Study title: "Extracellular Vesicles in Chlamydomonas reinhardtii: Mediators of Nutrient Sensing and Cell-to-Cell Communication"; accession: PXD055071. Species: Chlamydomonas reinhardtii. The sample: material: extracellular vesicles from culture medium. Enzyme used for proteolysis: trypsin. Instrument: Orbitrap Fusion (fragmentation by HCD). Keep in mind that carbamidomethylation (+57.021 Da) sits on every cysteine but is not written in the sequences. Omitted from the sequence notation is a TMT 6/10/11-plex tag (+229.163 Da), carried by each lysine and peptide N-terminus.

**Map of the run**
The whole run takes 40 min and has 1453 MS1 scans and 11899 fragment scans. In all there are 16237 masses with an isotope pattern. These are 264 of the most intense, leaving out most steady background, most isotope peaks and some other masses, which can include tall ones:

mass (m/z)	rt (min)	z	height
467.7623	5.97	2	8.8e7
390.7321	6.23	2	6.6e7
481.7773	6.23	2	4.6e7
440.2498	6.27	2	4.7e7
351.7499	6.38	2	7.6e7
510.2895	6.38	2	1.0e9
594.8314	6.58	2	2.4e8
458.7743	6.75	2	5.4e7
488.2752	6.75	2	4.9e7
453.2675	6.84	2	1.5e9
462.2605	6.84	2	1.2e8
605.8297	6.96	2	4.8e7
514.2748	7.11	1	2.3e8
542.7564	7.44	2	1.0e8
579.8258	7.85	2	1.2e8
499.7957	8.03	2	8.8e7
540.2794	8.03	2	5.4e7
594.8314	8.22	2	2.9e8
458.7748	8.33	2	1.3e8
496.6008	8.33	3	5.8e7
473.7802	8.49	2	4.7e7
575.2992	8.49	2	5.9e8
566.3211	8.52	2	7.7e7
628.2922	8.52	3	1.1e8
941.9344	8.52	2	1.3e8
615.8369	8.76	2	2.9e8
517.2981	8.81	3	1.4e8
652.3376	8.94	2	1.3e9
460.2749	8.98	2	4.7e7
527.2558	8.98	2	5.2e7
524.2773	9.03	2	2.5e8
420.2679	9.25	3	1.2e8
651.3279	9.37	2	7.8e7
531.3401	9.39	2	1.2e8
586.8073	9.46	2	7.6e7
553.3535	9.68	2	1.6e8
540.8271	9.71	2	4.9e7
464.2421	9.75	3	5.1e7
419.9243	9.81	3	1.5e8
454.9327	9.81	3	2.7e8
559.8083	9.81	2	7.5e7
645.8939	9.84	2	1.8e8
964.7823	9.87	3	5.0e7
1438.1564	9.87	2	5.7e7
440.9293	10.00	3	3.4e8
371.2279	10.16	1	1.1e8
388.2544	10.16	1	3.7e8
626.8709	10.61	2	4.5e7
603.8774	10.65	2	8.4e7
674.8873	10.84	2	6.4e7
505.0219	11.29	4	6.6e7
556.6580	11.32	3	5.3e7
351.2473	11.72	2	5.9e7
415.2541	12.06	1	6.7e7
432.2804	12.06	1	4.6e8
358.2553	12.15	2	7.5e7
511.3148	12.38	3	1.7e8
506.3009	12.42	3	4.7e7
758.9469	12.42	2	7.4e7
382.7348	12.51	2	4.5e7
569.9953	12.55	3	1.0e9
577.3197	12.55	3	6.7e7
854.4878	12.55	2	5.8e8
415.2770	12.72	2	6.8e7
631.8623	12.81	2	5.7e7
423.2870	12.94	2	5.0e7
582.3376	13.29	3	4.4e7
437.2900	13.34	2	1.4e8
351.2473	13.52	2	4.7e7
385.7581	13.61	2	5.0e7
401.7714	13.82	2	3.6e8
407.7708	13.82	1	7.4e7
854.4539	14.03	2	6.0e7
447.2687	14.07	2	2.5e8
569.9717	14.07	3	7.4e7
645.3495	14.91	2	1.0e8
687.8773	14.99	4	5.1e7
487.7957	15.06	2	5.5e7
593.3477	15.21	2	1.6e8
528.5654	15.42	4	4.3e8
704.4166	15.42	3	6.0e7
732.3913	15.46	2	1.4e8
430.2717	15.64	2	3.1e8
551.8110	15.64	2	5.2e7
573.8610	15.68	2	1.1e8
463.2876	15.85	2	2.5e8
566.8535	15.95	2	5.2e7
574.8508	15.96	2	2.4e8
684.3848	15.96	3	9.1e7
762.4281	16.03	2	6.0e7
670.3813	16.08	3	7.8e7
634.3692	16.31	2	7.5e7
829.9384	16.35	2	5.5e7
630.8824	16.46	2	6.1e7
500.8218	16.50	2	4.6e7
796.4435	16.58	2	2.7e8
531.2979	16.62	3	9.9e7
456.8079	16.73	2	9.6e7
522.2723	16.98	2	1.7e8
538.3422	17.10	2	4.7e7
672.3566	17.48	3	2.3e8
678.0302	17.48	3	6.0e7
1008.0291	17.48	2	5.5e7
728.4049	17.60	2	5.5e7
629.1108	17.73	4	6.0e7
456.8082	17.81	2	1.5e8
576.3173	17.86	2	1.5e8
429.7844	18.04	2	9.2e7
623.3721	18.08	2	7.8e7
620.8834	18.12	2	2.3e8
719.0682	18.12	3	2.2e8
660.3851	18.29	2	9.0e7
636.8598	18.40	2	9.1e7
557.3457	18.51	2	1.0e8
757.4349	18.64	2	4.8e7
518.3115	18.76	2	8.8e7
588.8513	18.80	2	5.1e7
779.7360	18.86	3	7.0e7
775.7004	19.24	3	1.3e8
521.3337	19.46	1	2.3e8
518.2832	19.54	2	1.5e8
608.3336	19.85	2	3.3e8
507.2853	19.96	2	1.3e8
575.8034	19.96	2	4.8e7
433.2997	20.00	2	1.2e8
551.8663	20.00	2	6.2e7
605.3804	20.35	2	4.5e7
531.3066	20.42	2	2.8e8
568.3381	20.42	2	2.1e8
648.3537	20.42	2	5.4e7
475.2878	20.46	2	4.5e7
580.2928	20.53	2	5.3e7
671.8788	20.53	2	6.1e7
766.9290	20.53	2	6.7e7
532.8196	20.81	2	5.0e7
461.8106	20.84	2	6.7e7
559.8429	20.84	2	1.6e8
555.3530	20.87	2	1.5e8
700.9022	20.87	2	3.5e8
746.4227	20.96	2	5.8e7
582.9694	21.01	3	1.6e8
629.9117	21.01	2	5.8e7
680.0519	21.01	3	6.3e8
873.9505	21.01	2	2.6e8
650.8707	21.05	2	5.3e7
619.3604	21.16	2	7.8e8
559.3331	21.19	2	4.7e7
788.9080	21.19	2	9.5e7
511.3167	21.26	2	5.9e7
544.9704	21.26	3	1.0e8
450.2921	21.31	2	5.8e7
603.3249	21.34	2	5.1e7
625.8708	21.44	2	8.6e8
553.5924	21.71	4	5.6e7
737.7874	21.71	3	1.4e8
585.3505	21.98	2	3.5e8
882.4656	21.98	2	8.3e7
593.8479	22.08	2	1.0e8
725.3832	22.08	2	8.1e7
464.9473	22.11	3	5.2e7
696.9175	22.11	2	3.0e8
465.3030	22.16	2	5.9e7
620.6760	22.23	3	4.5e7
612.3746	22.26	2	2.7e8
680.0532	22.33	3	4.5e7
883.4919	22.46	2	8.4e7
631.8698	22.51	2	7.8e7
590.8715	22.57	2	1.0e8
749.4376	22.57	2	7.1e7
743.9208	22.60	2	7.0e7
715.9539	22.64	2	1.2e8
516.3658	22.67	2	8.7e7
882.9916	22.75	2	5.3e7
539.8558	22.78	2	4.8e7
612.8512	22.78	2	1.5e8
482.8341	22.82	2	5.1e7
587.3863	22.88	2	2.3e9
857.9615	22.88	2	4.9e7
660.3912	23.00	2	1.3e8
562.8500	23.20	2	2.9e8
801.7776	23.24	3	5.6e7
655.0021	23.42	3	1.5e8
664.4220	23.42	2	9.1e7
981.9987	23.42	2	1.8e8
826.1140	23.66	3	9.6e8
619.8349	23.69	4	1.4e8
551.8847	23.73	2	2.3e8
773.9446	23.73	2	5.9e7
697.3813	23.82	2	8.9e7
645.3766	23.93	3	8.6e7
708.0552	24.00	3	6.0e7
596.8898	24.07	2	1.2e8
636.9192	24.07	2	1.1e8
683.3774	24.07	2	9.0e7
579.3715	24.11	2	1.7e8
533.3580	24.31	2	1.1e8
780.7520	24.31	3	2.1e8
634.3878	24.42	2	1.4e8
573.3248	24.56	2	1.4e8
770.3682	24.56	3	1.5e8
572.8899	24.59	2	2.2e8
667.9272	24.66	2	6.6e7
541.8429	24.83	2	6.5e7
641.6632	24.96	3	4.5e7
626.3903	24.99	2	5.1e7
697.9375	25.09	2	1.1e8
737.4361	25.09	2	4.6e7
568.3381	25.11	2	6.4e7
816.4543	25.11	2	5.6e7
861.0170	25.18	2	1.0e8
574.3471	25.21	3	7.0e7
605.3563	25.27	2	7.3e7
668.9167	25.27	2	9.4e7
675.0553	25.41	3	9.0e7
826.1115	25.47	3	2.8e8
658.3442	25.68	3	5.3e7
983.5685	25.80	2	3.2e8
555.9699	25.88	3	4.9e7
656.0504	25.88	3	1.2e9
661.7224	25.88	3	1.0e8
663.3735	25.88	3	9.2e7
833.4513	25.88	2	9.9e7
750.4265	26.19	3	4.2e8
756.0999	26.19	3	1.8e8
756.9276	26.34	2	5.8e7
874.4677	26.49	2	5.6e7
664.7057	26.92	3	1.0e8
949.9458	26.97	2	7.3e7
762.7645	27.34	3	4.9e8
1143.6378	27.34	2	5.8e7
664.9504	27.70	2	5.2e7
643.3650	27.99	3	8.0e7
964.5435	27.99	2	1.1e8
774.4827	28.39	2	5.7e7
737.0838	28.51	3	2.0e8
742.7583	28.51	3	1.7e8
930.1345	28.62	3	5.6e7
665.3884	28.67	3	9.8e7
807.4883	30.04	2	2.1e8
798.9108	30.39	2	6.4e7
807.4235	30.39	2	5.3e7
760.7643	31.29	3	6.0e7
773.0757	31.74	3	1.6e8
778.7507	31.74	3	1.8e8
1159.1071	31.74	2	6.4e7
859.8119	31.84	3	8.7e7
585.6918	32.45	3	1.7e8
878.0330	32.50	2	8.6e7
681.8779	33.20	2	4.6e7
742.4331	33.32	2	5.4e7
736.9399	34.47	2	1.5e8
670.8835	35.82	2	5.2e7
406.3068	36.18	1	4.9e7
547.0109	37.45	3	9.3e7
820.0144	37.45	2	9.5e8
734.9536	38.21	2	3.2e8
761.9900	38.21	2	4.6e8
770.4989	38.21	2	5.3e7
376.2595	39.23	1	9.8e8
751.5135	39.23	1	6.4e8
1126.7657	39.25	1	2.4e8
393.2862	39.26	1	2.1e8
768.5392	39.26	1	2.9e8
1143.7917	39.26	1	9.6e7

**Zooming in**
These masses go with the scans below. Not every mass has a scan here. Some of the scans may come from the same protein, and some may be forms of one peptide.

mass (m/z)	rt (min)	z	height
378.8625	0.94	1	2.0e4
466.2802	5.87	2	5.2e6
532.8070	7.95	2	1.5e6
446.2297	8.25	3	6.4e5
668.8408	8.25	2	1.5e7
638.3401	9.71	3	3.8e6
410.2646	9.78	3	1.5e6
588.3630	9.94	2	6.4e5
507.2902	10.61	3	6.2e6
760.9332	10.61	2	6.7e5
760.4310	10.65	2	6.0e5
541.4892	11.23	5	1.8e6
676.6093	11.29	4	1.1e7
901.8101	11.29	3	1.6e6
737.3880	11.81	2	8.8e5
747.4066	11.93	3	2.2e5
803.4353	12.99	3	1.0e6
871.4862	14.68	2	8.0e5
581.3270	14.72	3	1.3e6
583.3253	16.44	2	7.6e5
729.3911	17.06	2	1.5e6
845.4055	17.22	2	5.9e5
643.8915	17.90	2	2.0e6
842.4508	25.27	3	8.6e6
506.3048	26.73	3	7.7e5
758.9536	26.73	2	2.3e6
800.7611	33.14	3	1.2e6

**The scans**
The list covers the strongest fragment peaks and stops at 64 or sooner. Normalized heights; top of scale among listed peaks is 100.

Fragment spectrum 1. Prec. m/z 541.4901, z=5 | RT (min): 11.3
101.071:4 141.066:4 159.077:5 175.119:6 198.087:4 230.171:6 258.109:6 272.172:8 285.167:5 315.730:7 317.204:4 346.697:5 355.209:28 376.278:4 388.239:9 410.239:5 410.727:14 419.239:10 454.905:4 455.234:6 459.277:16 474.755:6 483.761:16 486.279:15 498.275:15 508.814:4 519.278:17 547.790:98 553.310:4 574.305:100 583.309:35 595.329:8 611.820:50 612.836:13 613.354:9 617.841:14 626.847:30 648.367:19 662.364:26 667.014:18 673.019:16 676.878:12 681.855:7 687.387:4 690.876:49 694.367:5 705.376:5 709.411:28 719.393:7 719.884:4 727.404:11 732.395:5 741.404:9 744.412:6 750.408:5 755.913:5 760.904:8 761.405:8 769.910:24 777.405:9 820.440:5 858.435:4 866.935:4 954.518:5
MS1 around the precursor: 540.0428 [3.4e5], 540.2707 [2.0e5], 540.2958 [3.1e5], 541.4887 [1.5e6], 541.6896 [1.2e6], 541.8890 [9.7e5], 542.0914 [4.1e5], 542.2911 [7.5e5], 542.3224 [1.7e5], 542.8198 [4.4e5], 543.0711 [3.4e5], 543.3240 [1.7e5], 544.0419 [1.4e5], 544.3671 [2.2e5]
Candidates, best first:
- SAADLGARPPSAGTGAGAEQPPSRPR (99%)
From: Fibrocystin-L (CHLRE_07g340450v5, A0A2K3DKH4)
Explained peaks: 101.071 = Imm-Q | 141.066 = internal-SA-H2O | 159.077 = internal-SA | 175.119 = y1+ | 230.171 = intact tag | 258.109 = internal-EQ | 272.172 = y2+ | 285.167 = internal-GAR | 317.204 = b1+ | 346.697 = y6-NH3++ | 355.209 = y6++ | 388.239 = b2+ | 410.727 = y7-NH3++ | 419.239 = y7++ | 459.277 = b3+ | 474.755 = y8-H2O++ | 483.761 = y8++ | 486.279 = b8++ | 498.275 = y4-NH3+ | 519.278 = y9++ | 547.790 = y10++ | 574.305 = b4+ | 583.309 = y11++ | 595.329 = y5-NH3+ | 611.820 = y12++ | 617.841 = b11-H2O++ | 626.847 = b11++ | 662.364 = b12++ | 673.019 = y21+++ | 681.855 = y14-H2O++ | 687.387 = b5+ | 690.876 = b13++ | 709.411 = y6+ | 732.395 = b14-H2O++ | 741.404 = b14++ | 744.412 = b6+ | 760.904 = b15-H2O++ | 761.405 = b15-NH3++ | 769.910 = b15++ | 820.440 = y7-NH3+ | 858.435 = y18-NH3++ | 866.935 = y18++ | 954.518 = b8-NH3+

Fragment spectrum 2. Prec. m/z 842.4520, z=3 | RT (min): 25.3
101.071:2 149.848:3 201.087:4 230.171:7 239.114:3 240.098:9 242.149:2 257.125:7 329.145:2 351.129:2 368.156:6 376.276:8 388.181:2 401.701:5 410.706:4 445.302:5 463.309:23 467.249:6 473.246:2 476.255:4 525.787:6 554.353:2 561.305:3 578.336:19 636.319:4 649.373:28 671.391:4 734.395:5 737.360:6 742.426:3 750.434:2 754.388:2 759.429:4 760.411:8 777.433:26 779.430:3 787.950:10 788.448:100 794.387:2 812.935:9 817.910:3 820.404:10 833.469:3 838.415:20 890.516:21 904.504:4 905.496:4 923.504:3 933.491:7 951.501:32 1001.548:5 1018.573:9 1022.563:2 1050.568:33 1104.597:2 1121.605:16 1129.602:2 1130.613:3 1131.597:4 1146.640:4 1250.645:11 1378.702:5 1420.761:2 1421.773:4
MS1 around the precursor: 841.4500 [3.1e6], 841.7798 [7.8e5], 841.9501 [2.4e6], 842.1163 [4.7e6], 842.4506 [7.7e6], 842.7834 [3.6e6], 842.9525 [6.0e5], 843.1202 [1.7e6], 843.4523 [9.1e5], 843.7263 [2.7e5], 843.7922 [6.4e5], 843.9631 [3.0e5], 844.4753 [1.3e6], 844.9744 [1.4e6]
Candidates, best first:
- NEYTTLVAEQQQLQADSK with an M+1 precursor (99%)
From: Intraflagellar transport protein 74 (IFT74, Q6RCE1)
Explained peaks: 101.071 = Imm-Q | 201.087 = internal-AE | 230.171 = intact tag | 242.149 = internal-QL | 257.125 = internal-QQ | 329.145 = internal-AEQ | 376.276 = y1+ | 445.302 = y2-H2O+ | 463.309 = y2+ | 561.305 = y3-NH3+ | 578.336 = y3+ | 636.319 = b3+ | 649.373 = y4+ | 760.411 = y5-NH3+ | 777.433 = y5+ | 820.404 = b5-H2O+ | 838.415 = b5+ | 890.516 = y6+ | 923.504 = a6+ | 933.491 = b6-H2O+ | 951.501 = b6+ | 1001.548 = y7-NH3+ | 1018.573 = y7+ | 1050.568 = b7+ | 1121.605 = b8+ | 1129.602 = y8-NH3+ | 1130.613 = y8-NH3+ isotope | 1146.640 = y8+ | 1250.645 = b9+ | 1378.702 = b10+

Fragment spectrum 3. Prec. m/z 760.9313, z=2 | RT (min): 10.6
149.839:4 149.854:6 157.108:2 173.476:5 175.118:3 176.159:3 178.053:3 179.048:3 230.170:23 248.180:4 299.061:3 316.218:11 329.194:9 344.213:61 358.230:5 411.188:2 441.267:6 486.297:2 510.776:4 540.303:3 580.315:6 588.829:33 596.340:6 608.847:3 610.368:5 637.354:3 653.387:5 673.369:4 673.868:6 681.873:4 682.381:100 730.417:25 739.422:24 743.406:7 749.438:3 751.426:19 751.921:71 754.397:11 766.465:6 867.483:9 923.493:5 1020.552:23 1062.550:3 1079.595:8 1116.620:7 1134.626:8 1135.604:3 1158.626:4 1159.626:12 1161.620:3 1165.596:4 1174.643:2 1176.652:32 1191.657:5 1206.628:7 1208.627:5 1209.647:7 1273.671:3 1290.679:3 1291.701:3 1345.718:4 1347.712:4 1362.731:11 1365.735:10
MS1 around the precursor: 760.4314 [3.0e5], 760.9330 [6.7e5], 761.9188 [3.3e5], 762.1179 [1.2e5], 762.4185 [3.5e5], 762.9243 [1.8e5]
Candidates, best first:
- NPPSELPARPGR with an M+1 precursor (98%)
From: Phosphoinositide phospholipase C (plc, I6PEB9)
Explained peaks: 157.108 = y1-H2O+ | 175.118 = y1+ | 230.170 = intact tag | 316.218 = a1+ | 329.194 = y3+ | 344.213 = b1+ | 411.188 = internal-PPSE | 441.267 = b2+ | 540.303 = y10++ | 580.315 = y11-NH3++ | 588.829 = y11++ | 596.340 = b9++ | 653.387 = y6+ | 673.369 = b11++ | 673.868 = b11++ isotope | 749.438 = y7-NH3+ | 751.426 = parent-H2O++ | 751.921 = parent-NH3++ | 754.397 = b5+ | 766.465 = y7+ | 867.483 = b6+ | 1079.595 = y10+ | 1158.626 = y11-H2O+ | 1159.626 = y11-NH3+ | 1174.643 = b9-NH3+ | 1176.652 = y11+ | 1191.657 = b9+

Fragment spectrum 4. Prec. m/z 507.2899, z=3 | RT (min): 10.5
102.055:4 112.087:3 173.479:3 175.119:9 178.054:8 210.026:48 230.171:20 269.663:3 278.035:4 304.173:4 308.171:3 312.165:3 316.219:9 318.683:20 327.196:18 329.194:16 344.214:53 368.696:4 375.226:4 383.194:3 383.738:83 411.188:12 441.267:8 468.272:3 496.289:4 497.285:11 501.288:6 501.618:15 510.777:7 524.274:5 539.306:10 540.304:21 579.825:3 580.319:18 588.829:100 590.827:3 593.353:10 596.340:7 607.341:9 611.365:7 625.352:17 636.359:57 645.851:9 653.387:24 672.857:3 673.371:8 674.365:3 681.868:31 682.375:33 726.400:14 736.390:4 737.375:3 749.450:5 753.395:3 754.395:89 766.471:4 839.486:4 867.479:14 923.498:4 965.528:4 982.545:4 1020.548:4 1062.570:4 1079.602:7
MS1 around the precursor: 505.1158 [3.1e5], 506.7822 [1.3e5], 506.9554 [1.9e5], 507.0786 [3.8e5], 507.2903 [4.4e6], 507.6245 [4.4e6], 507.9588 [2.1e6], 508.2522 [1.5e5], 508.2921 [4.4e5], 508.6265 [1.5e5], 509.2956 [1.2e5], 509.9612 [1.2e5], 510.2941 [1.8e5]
Candidates, best first:
- NPPSELPARPGR (99%)
From: Phosphoinositide phospholipase C (plc, I6PEB9)
Explained peaks: 102.055 = Imm-E | 112.087 = Imm-R-NH3 | 175.119 = y1+ | 230.171 = intact tag | 312.165 = y3-NH3+ | 316.219 = a1+ | 318.683 = y6-NH3++ | 327.196 = y6++ | 329.194 = y3+ | 344.214 = b1+ | 375.226 = y7-NH3++ | 383.738 = y7++ | 411.188 = internal-PPSE | 441.267 = b2+ | 468.272 = y4-NH3+ | 501.288 = parent-H2O+++ | 501.618 = parent-NH3+++ | 524.274 = internal-PPSEL | 539.306 = y5-NH3+ | 540.304 = y10++ | 579.825 = y11-H2O++ | 580.319 = y11-NH3++ | 588.829 = y11++ | 596.340 = b9++ | 607.341 = b4-H2O+ | 625.352 = b4+ | 636.359 = y6-NH3+ | 653.387 = y6+ | 673.371 = b11++ | 726.400 = a5+ | 736.390 = b5-H2O+ | 737.375 = b5-NH3+ | 749.450 = y7-NH3+ | 754.395 = b5+ | 766.471 = y7+ | 839.486 = a6+ | 867.479 = b6+ | 982.545 = y9+ | 1062.570 = y10-NH3+ | 1079.602 = y10+

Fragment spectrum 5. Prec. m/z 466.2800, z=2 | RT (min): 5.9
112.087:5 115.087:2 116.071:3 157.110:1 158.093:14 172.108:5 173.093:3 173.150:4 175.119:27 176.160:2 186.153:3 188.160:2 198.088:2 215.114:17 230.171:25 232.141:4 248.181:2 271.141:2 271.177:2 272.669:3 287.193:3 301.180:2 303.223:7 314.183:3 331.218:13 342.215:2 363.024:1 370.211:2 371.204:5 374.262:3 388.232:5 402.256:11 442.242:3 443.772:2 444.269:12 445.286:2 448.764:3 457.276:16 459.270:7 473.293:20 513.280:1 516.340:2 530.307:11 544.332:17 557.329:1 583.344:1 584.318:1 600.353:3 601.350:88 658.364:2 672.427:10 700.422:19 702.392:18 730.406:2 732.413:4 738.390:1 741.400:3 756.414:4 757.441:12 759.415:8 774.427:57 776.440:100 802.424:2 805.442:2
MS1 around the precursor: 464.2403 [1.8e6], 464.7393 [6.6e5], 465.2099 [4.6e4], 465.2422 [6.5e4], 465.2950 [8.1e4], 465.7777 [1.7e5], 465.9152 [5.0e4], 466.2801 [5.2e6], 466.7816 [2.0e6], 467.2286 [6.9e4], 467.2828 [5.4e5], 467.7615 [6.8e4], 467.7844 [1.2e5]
Candidates, best first:
- TAAAGVGR (99%)
From: Intraflagellar transport protein 74 (IFT74, Q6RCE1)
Explained peaks: 112.087 = Imm-R-NH3 | 157.110 = y1-H2O+ | 158.093 = y1-NH3+ | 175.119 = y1+ | 215.114 = y2-NH3+ | 230.171 = intact tag | 232.141 = y2+ | 271.141 = internal-AAAG | 301.180 = y7++ | 303.223 = a1+ | 314.183 = y3-NH3+ | 331.218 = b1+ | 371.204 = y4-NH3+ | 374.262 = a2+ | 388.232 = y4+ | 402.256 = b2+ | 442.242 = y5-NH3+ | 457.276 = parent-H2O++ | 459.270 = y5+ | 473.293 = b3+ | 513.280 = y6-NH3+ | 516.340 = a4+ | 530.307 = y6+ | 544.332 = b4+ | 583.344 = b5-H2O+ | 584.318 = y7-NH3+ | 601.350 = b5+ | 672.427 = a6+ | 700.422 = b6+ | 757.441 = b7+

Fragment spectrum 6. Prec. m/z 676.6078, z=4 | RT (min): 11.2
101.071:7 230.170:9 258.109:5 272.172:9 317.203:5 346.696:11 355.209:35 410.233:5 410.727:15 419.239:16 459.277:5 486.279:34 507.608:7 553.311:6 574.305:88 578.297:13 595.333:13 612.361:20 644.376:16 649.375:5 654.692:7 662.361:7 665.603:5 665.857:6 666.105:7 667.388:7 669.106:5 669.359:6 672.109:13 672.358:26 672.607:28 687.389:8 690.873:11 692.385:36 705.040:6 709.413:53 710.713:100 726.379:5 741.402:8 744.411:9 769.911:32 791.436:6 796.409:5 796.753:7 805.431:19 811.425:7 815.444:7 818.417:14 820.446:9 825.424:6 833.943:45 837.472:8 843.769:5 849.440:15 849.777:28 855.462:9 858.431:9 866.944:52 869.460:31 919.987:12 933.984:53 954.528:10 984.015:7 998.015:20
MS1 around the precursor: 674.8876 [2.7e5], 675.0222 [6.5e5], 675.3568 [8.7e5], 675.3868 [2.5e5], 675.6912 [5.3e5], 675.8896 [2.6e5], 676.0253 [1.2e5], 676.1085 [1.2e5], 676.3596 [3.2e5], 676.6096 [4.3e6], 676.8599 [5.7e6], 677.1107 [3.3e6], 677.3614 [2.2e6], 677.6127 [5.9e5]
Same neutral mass as scan 1, at another charge and at about the same time. Recurring here: scan 1's b13++, b14++, b15++, y2+, y6+, y6++, y7++ and y18++.
Candidates, best first:
- SAADLGARPPSAGTGAGAEQPPSRPR (99%)
From: Fibrocystin-L (CHLRE_07g340450v5, A0A2K3DKH4)
Explained peaks: 101.071 = Imm-Q | 230.170 = intact tag | 258.109 = internal-EQ | 272.172 = y2+ | 317.203 = b1+ | 346.696 = y6-NH3++ | 355.209 = y6++ | 410.233 = y7-H2O++ | 410.727 = y7-NH3++ | 419.239 = y7++ | 459.277 = b3+ | 486.279 = b8++ | 574.305 = b4+ | 578.297 = y18+++ | 595.333 = y5-NH3+ | 612.361 = y5+ | 662.361 = b12++ | 672.109 = parent-H2O++++ | 672.358 = parent-NH3++++ | 672.607 = parent-NH3++++ isotope | 687.389 = b5+ | 690.873 = b13++ | 692.385 = y6-NH3+ | 709.413 = y6+ | 710.713 = y22+++ | 726.379 = y15++ | 741.402 = b14++ | 744.411 = b6+ | 769.911 = b15++ | 796.409 = y25+++ | 805.431 = b16++ | 811.425 = b24+++ | 815.444 = b7+ | 818.417 = y17++ | 820.446 = y7-NH3+ | 825.424 = b17-NH3++ | 833.943 = b17++ | 837.472 = y7+ | 843.769 = b25+++ | 858.431 = y18-NH3++ | 866.944 = y18++ | 869.460 = b18++ | 933.984 = b19++ | 954.528 = b8-NH3+ | 998.015 = b20++

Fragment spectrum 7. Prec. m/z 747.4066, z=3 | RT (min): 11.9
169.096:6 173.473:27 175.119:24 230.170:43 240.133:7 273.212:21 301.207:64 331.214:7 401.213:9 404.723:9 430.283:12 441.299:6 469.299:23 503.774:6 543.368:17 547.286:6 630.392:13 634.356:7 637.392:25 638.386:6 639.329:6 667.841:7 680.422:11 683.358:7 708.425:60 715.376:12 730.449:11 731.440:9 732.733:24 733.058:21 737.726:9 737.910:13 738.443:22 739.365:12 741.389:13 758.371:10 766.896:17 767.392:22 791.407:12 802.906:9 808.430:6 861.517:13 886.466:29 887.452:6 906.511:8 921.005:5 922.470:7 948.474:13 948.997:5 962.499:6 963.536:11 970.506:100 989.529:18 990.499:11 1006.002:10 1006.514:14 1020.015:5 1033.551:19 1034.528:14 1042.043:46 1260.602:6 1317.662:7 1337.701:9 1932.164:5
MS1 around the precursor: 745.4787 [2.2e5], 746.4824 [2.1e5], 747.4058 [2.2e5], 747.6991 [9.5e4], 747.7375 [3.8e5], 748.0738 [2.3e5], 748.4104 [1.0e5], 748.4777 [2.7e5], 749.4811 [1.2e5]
Candidates, best first:
- APAPAAPTGPSSPTPGPRPER (99%)
From: dihydrolipoyllysine-residue succinyltransferase (CHLRE_07g343700v5, A8ITS8)
Explained peaks: 169.096 = internal-PA | 175.119 = y1+ | 230.170 = intact tag | 240.133 = internal-APA | 273.212 = a1+ | 301.207 = b1+ | 401.213 = y3+ | 404.723 = y7++ | 441.299 = a3+ | 469.299 = b3+ | 503.774 = y9++ | 547.286 = y10++ | 637.392 = b5+ | 639.329 = y12++ | 667.841 = y13++ | 708.425 = b6+ | 741.389 = parent-H2O+++ | 758.371 = y15-NH3++ | 766.896 = y15++ | 767.392 = y15++ isotope | 791.407 = y7-NH3+ | 808.430 = y7+ | 886.466 = y18++ | 906.511 = b8+ | 963.536 = b9+ | 970.506 = y20++ | 989.529 = y9-NH3+ | 1033.551 = b20++ | 1317.662 = y13-NH3+

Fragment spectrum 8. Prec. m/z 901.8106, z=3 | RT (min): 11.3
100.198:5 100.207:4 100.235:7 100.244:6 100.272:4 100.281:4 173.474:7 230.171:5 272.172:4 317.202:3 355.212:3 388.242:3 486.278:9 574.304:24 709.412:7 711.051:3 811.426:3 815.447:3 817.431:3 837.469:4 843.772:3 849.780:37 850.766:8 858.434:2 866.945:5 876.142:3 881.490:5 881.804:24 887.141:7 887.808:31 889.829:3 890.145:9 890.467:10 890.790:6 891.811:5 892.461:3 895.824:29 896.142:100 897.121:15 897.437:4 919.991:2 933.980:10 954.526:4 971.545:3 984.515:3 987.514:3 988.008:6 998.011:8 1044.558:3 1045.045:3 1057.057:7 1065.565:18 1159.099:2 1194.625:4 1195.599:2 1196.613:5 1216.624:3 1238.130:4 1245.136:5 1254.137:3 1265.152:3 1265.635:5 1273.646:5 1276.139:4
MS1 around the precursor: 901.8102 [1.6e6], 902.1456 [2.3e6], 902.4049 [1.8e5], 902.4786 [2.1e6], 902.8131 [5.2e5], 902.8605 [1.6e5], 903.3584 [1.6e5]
Same neutral mass as scan 1, in a different charge state and at about the same time. The peaks in common include scan 1's b1+, b2+, b4+, b8++, y2+, y6+, y6++ and y18++.
Candidates, best first:
- SAADLGARPPSAGTGAGAEQPPSRPR (90%)
From: Fibrocystin-L (CHLRE_07g340450v5, A0A2K3DKH4)
Explained peaks: 230.171 = intact tag | 272.172 = y2+ | 317.202 = b1+ | 355.212 = y6++ | 388.242 = b2+ | 486.278 = b8++ | 574.304 = b4+ | 709.412 = y6+ | 815.447 = b7+ | 837.469 = y7+ | 858.434 = y18-NH3++ | 866.945 = y18++ | 896.142 = parent-NH3+++ | 933.980 = b19++ | 954.526 = b8-NH3+ | 971.545 = b8+ | 998.011 = b20++ | 1057.057 = y22-NH3++ | 1065.565 = y22++ | 1216.624 = b24++ | 1265.152 = b25++

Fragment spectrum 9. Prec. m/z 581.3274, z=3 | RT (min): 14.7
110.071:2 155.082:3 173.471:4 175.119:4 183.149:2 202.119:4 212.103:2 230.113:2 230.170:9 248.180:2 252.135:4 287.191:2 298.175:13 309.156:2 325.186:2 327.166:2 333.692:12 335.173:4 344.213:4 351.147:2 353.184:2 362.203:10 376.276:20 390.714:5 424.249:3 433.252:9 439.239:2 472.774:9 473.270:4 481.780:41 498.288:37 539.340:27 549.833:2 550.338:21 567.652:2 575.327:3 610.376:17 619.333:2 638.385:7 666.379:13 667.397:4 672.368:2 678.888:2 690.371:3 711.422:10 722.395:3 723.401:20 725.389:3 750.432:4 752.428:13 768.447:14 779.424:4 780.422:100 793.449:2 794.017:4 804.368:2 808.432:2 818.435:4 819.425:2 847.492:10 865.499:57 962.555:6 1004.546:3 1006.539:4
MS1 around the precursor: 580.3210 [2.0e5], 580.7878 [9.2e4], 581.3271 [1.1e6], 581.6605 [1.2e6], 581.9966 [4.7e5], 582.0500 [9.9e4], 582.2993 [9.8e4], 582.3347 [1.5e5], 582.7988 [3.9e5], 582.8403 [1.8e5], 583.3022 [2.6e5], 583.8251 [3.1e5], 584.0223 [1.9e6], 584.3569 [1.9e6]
Candidates, best first:
- GGPGPAGGPPGTAYK (99%)
From: Intraflagellar transport protein 74 (IFT74, Q6RCE1)
Explained peaks: 155.082 = internal-GP | 212.103 = internal-GPG | 230.113 = internal-GTA | 230.170 = intact tag | 252.135 = internal-PGP | 287.191 = b1+ | 309.156 = internal-GPGP | 327.166 = internal-PGTA | 344.213 = b2+ | 353.184 = internal-PPGT | 376.276 = y1+ | 424.249 = y6-H2O++ | 433.252 = y6++ | 472.774 = y7-H2O++ | 473.270 = y7-NH3++ | 481.780 = y7++ | 498.288 = b4+ | 539.340 = y2+ | 575.327 = parent-H2O+++ | 610.376 = y3+ | 638.385 = a6+ | 666.379 = b6+ | 711.422 = y4+ | 723.401 = b7+ | 750.432 = y5-H2O+ | 752.428 = a8+ | 768.447 = y5+ | 780.422 = b8+ | 847.492 = y6-H2O+ | 865.499 = y6+ | 962.555 = y7+

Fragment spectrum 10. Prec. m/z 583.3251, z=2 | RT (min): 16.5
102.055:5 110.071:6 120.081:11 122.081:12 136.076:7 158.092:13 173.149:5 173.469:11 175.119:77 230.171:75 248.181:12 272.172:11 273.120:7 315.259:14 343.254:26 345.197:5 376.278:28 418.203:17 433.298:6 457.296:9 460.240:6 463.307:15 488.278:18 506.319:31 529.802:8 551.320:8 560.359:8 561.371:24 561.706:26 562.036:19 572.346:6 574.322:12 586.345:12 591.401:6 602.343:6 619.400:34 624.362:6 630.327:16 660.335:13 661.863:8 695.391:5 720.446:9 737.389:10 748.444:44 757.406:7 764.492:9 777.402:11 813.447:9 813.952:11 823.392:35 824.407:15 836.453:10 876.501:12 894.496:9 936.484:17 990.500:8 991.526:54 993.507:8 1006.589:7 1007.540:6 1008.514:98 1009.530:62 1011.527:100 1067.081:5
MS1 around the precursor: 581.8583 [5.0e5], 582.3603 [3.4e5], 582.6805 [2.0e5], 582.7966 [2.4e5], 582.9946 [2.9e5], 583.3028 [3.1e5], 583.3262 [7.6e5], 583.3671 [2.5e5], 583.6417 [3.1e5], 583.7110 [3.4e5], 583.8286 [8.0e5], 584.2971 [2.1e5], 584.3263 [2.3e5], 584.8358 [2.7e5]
Candidates, best first:
- LYLEQDR (99%)
From: Uncharacterized protein EZY7 (EZY7, A2PZB8)
Explained peaks: 102.055 = Imm-E | 136.076 = Imm-Y | 158.092 = y1-NH3+ | 175.119 = y1+ | 230.171 = intact tag | 273.120 = y2-NH3+ | 315.259 = a1+ | 343.254 = b1+ | 418.203 = y3+ | 506.319 = b2+ | 574.322 = parent-H2O++ | 591.401 = a3+ | 619.400 = b3+ | 660.335 = y5+ | 720.446 = a4+ | 748.444 = b4+ | 823.392 = y6+ | 876.501 = b5+ | 991.526 = b6+

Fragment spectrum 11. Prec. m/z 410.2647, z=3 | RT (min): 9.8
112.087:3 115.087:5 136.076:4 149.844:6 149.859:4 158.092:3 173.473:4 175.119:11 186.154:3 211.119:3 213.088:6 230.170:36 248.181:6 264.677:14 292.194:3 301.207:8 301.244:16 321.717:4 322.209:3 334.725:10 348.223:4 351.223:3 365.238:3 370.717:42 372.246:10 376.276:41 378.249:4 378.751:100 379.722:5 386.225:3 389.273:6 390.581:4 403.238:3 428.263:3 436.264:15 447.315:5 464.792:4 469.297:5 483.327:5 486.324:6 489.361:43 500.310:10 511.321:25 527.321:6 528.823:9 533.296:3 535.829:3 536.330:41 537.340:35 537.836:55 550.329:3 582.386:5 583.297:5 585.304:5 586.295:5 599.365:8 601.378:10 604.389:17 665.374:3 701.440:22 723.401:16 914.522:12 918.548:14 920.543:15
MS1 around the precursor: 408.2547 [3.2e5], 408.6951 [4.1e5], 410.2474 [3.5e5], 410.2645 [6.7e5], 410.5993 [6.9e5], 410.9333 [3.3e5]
Candidates, best first:
- AARPDLK (99%)
From: pyruvate, phosphate dikinase (CHLRE_17g734548v5, A0A2K3CR97)
Explained peaks: 112.087 = Imm-R-NH3 | 230.170 = intact tag | 264.677 = b3++ | 301.207 = b1+ | 351.223 = y4++ | 370.717 = b5++ | 372.246 = b2+ | 376.276 = y1+ | 464.792 = y6++ | 489.361 = y2+ | 511.321 = b3-NH3+ | 604.389 = y3+ | 701.440 = y4+ | 723.401 = b5-NH3+

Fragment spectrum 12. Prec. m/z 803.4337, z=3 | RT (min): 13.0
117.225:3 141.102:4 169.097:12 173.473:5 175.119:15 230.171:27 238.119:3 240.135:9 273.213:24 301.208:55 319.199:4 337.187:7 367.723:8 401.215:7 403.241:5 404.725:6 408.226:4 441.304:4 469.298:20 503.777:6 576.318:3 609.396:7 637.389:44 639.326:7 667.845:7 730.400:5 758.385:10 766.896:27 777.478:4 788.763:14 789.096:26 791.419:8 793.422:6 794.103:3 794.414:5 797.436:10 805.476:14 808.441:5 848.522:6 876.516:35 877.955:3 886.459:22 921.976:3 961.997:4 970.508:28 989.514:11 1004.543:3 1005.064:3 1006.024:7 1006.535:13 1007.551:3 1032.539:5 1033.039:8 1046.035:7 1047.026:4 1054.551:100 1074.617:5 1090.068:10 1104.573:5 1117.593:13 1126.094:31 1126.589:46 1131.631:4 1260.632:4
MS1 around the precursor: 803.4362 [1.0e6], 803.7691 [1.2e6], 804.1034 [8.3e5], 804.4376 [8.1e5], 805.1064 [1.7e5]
Against scan 7, this peptide measures about 168.08 Da heavier. Shared peaks include scan 7's y3+, y7+, y7++, y9++, y13++, y15++, y18++ and y20++. Moved by the same mass, divided by the ion's charge: scan 7's b6+ to 876.516 (b8+ here), b9+ to 1131.631 (b11+ here), b20++ to 1117.593 (b22++ here).
Candidates, best first:
- APAPAPAAPTGPSSPTPGPRPER (99%)
From: dihydrolipoyllysine-residue succinyltransferase (CHLRE_07g343700v5, A8ITS8)
Explained peaks: 141.102 = internal-PA-CO | 169.097 = internal-PA | 175.119 = y1+ | 230.171 = intact tag | 240.135 = internal-APA | 273.213 = a1+ | 301.208 = b1+ | 337.187 = internal-PAPA | 401.215 = y3+ | 404.725 = y7++ | 408.226 = internal-PAPAA | 441.304 = a3+ | 469.298 = b3+ | 503.777 = y9++ | 609.396 = a5+ | 637.389 = b5+ | 667.845 = y13++ | 758.385 = y15-NH3++ | 766.896 = y15++ | 777.478 = a7+ | 791.419 = y7-NH3+ | 797.436 = parent-H2O+++ | 805.476 = b7+ | 808.441 = y7+ | 848.522 = a8+ | 876.516 = b8+ | 886.459 = y18++ | 921.976 = y19++ | 961.997 = y20-NH3++ | 970.508 = y20++ | 989.514 = y9-NH3+ | 1004.543 = b20++ | 1006.024 = y21++ | 1006.535 = y21++ isotope | 1046.035 = y22-NH3++ | 1054.551 = y22++ | 1074.617 = b10+ | 1117.593 = b22++ | 1131.631 = b11+ | 1260.632 = y12-NH3+

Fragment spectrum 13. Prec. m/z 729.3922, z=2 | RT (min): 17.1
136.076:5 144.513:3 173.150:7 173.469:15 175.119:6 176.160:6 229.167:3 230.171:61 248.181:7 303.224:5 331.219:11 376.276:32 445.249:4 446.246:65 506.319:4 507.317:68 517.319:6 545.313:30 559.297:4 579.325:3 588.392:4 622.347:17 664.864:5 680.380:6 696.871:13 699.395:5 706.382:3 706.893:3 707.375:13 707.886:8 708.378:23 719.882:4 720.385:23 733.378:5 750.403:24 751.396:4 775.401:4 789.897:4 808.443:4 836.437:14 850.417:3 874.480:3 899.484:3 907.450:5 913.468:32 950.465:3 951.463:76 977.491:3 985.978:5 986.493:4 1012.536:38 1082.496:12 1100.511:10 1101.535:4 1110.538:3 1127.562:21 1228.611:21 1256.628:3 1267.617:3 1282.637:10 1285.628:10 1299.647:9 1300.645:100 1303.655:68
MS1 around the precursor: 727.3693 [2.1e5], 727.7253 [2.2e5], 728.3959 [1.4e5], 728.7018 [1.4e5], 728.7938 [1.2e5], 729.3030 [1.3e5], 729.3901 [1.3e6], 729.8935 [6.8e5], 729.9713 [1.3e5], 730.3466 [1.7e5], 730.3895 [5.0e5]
Candidates, best first:
- TDVYQDMK (99%)
From: Phosphoinositide phospholipase C (plc, I6PEB9)
Explained peaks: 136.076 = Imm-Y | 230.171 = intact tag | 303.224 = a1+ | 331.219 = b1+ | 376.276 = y1+ | 446.246 = b2+ | 507.317 = y2+ | 517.319 = a3+ | 545.313 = b3+ | 622.347 = y3+ | 680.380 = a4+ | 708.378 = b4+ | 720.385 = parent-H2O++ | 733.378 = y4-NH3+ | 750.403 = y4+ | 808.443 = a5+ | 836.437 = b5+ | 913.468 = y5+ | 951.463 = b6+ | 1012.536 = y6+ | 1082.496 = b7+ | 1110.538 = y7-NH3+ | 1127.562 = y7+

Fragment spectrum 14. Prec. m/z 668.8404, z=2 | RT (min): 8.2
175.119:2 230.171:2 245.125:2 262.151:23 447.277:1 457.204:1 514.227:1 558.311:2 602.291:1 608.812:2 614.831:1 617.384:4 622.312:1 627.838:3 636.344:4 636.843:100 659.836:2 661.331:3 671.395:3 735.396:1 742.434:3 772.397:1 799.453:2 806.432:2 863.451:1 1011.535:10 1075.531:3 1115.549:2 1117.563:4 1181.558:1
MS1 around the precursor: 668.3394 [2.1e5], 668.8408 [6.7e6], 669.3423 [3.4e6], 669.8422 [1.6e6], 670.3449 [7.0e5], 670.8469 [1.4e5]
Candidates, best first:
- GTSM[Oxidation]IAGPDSR (99%)
From: Fibrocystin-L (CHLRE_07g340450v5, A0A2K3DKH4)
Explained peaks: 175.119 = y1+ | 230.171 = intact tag | 245.125 = y2-NH3+ | 262.151 = y2+ | 447.277 = a3+ | 457.204 = y4-NH3+ | 514.227 = y5-NH3+ | 558.311 = b4-CH4SO+ | 602.291 = y6+ | 622.312 = b4+ | 636.843 = parent-CH4SO++ | 659.836 = parent-H2O++ | 671.395 = b5-CH4SO+ | 735.396 = b5+ | 742.434 = b6-CH4SO+ | 799.453 = b7-CH4SO+ | 806.432 = b6+ | 863.451 = b7+ | 1011.535 = b9-CH4SO+ | 1075.531 = b9+

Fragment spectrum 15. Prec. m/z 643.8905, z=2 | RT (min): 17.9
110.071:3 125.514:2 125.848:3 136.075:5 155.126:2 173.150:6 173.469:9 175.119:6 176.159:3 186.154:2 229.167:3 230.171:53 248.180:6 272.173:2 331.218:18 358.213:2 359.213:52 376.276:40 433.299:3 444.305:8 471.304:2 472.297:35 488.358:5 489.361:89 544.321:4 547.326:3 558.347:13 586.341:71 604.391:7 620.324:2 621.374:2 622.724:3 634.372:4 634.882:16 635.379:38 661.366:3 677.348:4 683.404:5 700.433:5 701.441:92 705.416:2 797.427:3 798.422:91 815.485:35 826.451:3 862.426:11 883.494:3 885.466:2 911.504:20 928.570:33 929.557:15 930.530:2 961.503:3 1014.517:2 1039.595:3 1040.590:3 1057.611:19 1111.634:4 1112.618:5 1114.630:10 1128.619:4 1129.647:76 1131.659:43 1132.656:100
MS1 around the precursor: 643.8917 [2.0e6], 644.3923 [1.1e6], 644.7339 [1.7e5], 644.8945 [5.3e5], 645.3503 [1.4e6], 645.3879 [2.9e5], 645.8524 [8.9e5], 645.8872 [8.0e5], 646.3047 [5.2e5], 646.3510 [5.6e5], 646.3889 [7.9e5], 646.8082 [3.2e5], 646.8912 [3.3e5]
Candidates, best first:
- ELNPDIK (99%)
From: amidophosphoribosyltransferase (CHLRE_05g234638v5, A0A2K3DSL4)
Explained peaks: 230.171 = intact tag | 331.218 = a1+ | 359.213 = b1+ | 376.276 = y1+ | 444.305 = a2+ | 472.297 = b2+ | 489.361 = y2+ | 558.347 = a3+ | 586.341 = b3+ | 604.391 = y3+ | 634.882 = parent-H2O++ | 635.379 = parent-NH3++ | 701.441 = y4+ | 798.422 = b5+ | 815.485 = y5+ | 911.504 = b6+ | 928.570 = y6+

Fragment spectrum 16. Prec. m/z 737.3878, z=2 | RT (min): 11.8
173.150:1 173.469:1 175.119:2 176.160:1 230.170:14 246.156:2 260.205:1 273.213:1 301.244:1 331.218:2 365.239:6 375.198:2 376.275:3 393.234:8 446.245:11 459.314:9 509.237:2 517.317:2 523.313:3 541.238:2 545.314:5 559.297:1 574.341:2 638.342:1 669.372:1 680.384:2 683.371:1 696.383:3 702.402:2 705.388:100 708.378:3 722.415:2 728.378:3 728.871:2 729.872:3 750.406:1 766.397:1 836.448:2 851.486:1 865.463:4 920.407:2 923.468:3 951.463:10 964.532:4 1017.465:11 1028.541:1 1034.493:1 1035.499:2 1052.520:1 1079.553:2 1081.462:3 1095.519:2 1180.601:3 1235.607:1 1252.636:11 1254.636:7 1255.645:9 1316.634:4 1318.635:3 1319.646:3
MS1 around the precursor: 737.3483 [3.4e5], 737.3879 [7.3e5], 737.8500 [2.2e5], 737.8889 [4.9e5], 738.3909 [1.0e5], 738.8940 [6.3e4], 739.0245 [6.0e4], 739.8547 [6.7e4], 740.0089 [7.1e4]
Compared with scan 13, the neutral mass is about 15.99 Da heavier. Recurring here: that scan's b1+, b2+, b3+, b4+, b6+ and y1+. Moved by the same mass: scan 13's y2+ to 523.313, y3+ to 638.342, y4+ to 766.397, y6+ to 1028.541.
Candidates, best first:
- TDVYQDM[Oxidation]K (99%)
From: Phosphoinositide phospholipase C (plc, I6PEB9)
Explained peaks: 230.170 = intact tag | 331.218 = b1+ | 376.275 = y1+ | 446.245 = b2+ | 459.314 = y2-CH4SO+ | 517.317 = a3+ | 523.313 = y2+ | 545.314 = b3+ | 574.341 = y3-CH4SO+ | 638.342 = y3+ | 680.384 = a4+ | 702.402 = y4-CH4SO+ | 705.388 = parent-CH4SO++ | 708.378 = b4+ | 728.378 = parent-H2O++ | 728.871 = parent-NH3++ | 766.397 = y4+ | 865.463 = y5-CH4SO+ | 923.468 = a6+ | 951.463 = b6+ | 964.532 = y6-CH4SO+ | 1028.541 = y6+ | 1079.553 = y7-CH4SO+

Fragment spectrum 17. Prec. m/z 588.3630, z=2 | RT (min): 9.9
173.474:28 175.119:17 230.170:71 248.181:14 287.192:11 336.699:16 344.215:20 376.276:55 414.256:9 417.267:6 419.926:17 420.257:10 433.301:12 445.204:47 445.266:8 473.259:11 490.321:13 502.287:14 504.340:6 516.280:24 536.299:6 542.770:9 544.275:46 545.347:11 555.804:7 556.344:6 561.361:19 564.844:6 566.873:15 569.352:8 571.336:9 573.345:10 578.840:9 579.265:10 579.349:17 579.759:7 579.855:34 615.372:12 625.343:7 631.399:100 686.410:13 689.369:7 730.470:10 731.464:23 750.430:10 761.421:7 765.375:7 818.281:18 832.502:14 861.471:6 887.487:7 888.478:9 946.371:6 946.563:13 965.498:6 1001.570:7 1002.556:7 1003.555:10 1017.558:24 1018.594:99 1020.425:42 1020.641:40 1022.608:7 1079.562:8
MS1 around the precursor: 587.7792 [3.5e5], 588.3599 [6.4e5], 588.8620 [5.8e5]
Candidates, best first:
- NTGIAGGK (99%)
From: RIB72 protein (CHLRE_02g091700v5, Q8LKK4)
Explained peaks: 230.170 = intact tag | 344.215 = b1+ | 376.276 = y1+ | 417.267 = a2+ | 433.301 = y2+ | 445.266 = b2+ | 490.321 = y3+ | 502.287 = b3+ | 561.361 = y4+ | 579.855 = parent-NH3++ | 615.372 = b4+ | 686.410 = b5+ | 731.464 = y6+

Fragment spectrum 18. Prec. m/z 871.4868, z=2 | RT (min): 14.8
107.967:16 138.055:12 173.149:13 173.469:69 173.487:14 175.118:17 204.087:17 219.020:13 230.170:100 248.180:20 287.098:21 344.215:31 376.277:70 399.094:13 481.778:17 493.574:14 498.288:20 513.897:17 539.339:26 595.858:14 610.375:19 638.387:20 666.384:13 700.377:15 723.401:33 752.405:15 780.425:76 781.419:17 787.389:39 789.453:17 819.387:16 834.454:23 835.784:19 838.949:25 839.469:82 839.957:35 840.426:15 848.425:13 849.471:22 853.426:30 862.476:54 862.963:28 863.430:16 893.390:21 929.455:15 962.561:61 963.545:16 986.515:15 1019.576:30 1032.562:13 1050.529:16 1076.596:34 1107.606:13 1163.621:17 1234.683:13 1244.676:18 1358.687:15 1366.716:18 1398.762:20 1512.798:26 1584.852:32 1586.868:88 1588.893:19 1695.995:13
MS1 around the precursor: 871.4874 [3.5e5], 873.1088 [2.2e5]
Same neutral mass as scan 9, in a different charge state and at about the same time. Shared peaks include that scan's b6+, b7+, b8+, y1+, y2+, y3+, y7+ and y7++.
Candidates, best first:
- GGPGPAGGPPGTAYK (99%)
From: Intraflagellar transport protein 74 (IFT74, Q6RCE1)
Explained peaks: 230.170 = intact tag | 344.215 = b2+ | 376.277 = y1+ | 481.778 = y7++ | 498.288 = b4+ | 539.339 = y2+ | 610.375 = y3+ | 638.387 = a6+ | 666.384 = b6+ | 723.401 = b7+ | 780.425 = b8+ | 862.476 = parent-H2O++ | 862.963 = parent-NH3++ | 962.561 = y7+ | 1019.576 = y8+ | 1076.596 = y9+ | 1244.676 = y11+ | 1366.716 = b14+ | 1398.762 = y13+

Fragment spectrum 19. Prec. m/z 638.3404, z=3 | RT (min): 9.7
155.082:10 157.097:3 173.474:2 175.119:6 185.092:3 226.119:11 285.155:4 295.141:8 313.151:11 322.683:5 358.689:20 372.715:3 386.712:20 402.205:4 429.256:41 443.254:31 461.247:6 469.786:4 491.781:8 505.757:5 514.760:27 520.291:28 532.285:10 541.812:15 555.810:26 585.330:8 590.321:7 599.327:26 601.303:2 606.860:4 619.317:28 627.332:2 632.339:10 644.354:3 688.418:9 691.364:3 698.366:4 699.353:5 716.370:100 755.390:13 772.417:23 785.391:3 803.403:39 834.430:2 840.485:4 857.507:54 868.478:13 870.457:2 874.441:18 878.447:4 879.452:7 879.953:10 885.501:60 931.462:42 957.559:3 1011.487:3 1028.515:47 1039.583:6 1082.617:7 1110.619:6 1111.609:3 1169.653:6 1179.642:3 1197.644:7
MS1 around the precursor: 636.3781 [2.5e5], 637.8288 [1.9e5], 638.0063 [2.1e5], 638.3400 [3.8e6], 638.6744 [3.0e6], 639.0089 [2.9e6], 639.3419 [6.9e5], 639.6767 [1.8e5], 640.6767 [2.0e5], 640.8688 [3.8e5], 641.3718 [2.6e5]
Candidates, best first:
- REEAGLPGASPSATNAR (99%)
From: Fibrocystin-L (CHLRE_07g340450v5, A0A2K3DKH4)
Explained peaks: 155.082 = internal-PG | 157.097 = internal-SP-CO | 175.119 = y1+ | 185.092 = internal-SP | 226.119 = internal-PGA | 313.151 = internal-PGAS | 322.683 = b3++ | 358.689 = y7++ | 386.712 = b5++ | 402.205 = y8++ | 443.254 = b6++ | 461.247 = y4+ | 491.781 = b7++ | 505.757 = y11-H2O++ | 514.760 = y11++ | 520.291 = b8++ | 532.285 = y5+ | 555.810 = b9++ | 590.321 = b10-H2O++ | 599.327 = b10++ | 601.303 = y6-H2O+ | 619.317 = y6+ | 627.332 = b3-NH3+ | 632.339 = parent-H2O+++ | 644.354 = b3+ | 691.364 = b12++ | 698.366 = b4-NH3+ | 716.370 = y7+ | 755.390 = b5-NH3+ | 772.417 = b5+ | 785.391 = y8-H2O+ | 803.403 = y8+ | 834.430 = b15++ | 857.507 = a6+ | 868.478 = b6-NH3+ | 874.441 = y9+ | 885.501 = b6+ | 931.462 = y10+ | 1011.487 = y11-NH3+ | 1028.515 = y11+ | 1039.583 = b8+ | 1082.617 = a9+ | 1110.619 = b9+ | 1169.653 = a10+ | 1179.642 = b10-H2O+ | 1197.644 = b10+

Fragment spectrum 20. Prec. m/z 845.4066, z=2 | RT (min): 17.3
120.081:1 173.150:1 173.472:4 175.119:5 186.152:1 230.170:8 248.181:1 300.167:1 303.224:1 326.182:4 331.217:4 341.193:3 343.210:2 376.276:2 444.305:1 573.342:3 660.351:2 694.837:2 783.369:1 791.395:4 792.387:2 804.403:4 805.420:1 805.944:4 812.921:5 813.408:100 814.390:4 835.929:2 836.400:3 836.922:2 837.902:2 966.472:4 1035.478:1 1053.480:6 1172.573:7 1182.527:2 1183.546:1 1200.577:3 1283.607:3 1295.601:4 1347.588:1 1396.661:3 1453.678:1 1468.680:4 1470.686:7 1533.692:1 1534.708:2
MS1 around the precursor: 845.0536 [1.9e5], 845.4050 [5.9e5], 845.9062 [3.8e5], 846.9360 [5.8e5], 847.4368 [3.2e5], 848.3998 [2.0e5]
Candidates, best first:
- TLETM[Dioxidation]ESFM[Oxidation]PAR (85%)
- something else (15%)
From: Fibrocystin-L (CHLRE_07g340450v5, A0A2K3DKH4)
Explained peaks: 120.081 = Imm-F | 175.119 = y1+ | 230.170 = intact tag | 303.224 = a1+ | 326.182 = y3-NH3+ | 331.217 = b1+ | 343.210 = y3+ | 444.305 = b2+ | 573.342 = b3+ | 660.351 = y6-CH4SO+ | 813.408 = parent-CH4SO++ | 836.400 = parent-H2O++ | 966.472 = b6+ | 1035.478 = b7-H2O+ | 1053.480 = b7+ | 1172.573 = a8+ | 1200.577 = b8+ | 1283.607 = b9-CH4SO+ | 1295.601 = y11-CH4SO+ | 1347.588 = b9+

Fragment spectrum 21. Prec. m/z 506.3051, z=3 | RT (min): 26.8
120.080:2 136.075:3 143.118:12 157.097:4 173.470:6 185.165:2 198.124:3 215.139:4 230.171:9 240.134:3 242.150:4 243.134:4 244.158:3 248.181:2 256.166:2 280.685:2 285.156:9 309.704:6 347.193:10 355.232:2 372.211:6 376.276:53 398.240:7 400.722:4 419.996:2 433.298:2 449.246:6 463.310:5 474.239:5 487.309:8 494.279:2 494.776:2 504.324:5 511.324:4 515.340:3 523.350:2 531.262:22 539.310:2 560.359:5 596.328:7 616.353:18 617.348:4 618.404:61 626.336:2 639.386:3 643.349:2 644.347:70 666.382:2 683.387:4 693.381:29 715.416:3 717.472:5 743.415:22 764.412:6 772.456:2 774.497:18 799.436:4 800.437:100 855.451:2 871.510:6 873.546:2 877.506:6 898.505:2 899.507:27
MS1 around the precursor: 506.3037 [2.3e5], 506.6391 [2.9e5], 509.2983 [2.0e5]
Candidates, best first:
- EDGIVGVLEK (99%)
From: Intraflagellar transport protein 74 (IFT74, Q6RCE1)
Explained peaks: 157.097 = internal-VG | 215.139 = internal-LE-CO | 230.171 = intact tag | 243.134 = internal-LE | 244.158 = y2-H2O++ | 256.166 = internal-VGV | 309.704 = y3++ | 376.276 = y1+ | 474.239 = b2+ | 487.309 = y2-H2O+ | 531.262 = b3+ | 616.353 = a4+ | 618.404 = y3+ | 626.336 = b4-H2O+ | 644.347 = b4+ | 715.416 = a5+ | 717.472 = y4+ | 743.415 = b5+ | 774.497 = y5+ | 800.437 = b6+ | 871.510 = a7+ | 899.507 = b7+

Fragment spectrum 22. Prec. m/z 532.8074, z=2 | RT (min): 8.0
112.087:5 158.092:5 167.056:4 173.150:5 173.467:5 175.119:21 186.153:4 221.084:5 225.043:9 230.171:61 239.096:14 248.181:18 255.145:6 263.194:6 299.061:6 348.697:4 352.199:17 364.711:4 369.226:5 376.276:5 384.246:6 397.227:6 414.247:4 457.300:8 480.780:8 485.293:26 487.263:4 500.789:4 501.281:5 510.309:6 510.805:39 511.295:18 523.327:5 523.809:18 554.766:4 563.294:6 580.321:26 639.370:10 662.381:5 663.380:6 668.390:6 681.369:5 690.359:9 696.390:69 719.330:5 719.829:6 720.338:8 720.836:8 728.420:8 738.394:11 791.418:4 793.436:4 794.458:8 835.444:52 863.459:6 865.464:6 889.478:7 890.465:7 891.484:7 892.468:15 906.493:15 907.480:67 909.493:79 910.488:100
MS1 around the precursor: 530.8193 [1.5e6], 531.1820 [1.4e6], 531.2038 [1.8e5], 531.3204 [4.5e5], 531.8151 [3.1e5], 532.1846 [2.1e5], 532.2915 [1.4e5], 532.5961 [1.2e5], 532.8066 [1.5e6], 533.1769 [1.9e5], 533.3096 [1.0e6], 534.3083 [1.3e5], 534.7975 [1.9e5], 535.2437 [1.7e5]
Candidates, best first:
- PGTPGGPPR (99%)
From: Fibrocystin-L (CHLRE_07g340450v5, A0A2K3DKH4)
Explained peaks: 112.087 = Imm-R-NH3 | 158.092 = y1-NH3+ | 175.119 = y1+ | 230.171 = intact tag | 255.145 = y2-NH3+ | 352.199 = y3-NH3+ | 369.226 = y3+ | 384.246 = b2+ | 457.300 = a3+ | 485.293 = b3+ | 563.294 = y6-NH3+ | 580.321 = y6+ | 639.370 = b5+ | 668.390 = a6+ | 681.369 = y7+ | 696.390 = b6+ | 738.394 = y8+ | 793.436 = b7+

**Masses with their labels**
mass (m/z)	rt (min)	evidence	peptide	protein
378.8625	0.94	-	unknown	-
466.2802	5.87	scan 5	TAAAGVGR	IFT74
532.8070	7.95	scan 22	PGTPGGPPR	Fibrocystin-L (A0A2K3DKH4)
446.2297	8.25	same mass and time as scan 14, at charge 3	GTSM[Oxidation]IAGPDSR	Fibrocystin-L (A0A2K3DKH4)
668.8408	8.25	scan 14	GTSM[Oxidation]IAGPDSR	Fibrocystin-L (A0A2K3DKH4)
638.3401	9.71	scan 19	REEAGLPGASPSATNAR	Fibrocystin-L (A0A2K3DKH4)
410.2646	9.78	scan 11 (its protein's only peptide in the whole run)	AARPDLK	pyruvate, phosphate dikinase (A0A2K3CR97) (rests on one peptide)
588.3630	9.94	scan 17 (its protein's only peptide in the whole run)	NTGIAGGK	RIB72 protein (Q8LKK4) (rests on one peptide)
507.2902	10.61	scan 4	NPPSELPARPGR	plc
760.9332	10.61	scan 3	NPPSELPARPGR with an M+1 precursor	plc
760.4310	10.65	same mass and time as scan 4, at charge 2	NPPSELPARPGR	plc
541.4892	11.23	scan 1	SAADLGARPPSAGTGAGAEQPPSRPR	Fibrocystin-L (A0A2K3DKH4)
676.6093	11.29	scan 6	SAADLGARPPSAGTGAGAEQPPSRPR	Fibrocystin-L (A0A2K3DKH4)
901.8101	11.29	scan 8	SAADLGARPPSAGTGAGAEQPPSRPR	Fibrocystin-L (A0A2K3DKH4)
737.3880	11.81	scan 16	TDVYQDM[Oxidation]K	plc
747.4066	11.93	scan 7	APAPAAPTGPSSPTPGPRPER	dihydrolipoyllysine-residue succinyltransferase (A8ITS8)
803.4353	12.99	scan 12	APAPAPAAPTGPSSPTPGPRPER	dihydrolipoyllysine-residue succinyltransferase (A8ITS8)
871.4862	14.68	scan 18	GGPGPAGGPPGTAYK	IFT74
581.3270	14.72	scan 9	GGPGPAGGPPGTAYK	IFT74
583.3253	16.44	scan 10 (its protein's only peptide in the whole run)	LYLEQDR	EZY7 (rests on one peptide)
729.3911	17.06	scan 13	TDVYQDMK	plc
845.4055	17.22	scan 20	TLETM[Dioxidation]ESFM[Oxidation]PAR	Fibrocystin-L (A0A2K3DKH4)
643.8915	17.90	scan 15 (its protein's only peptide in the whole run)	ELNPDIK	amidophosphoribosyltransferase (A0A2K3DSL4) (rests on one peptide)
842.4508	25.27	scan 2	NEYTTLVAEQQQLQADSK with an M+1 precursor	IFT74
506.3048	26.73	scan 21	EDGIVGVLEK	IFT74
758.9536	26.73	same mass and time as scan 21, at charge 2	EDGIVGVLEK	IFT74
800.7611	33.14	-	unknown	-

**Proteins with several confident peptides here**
- Scans 1, 6, 8, 14, 19, 20 and 22: 5 peptides of Fibrocystin-L (CHLRE_07g340450v5, A0A2K3DKH4). These scans cover residues 4422-4438, 4547-4555, 4794-4805, 4834-4844 and 4847-4872 of its 4952 residues.
- Scans 2, 5, 9, 18 and 21: 4 peptides of Intraflagellar transport protein 74 (IFT74, Q6RCE1). These scans cover residues 65-79, 124-131, 270-287 and 437-446 of its 641 residues.
- Scans 3, 4, 13 and 16: 2 peptides of Phosphoinositide phospholipase C (plc, I6PEB9). These scans cover residues 28-35 and 347-358 of its 501 residues.
- Scans 7 and 12: 2 peptides of dihydrolipoyllysine-residue succinyltransferase (CHLRE_07g343700v5, A8ITS8). These scans cover residues 200-222 of its 450 residues.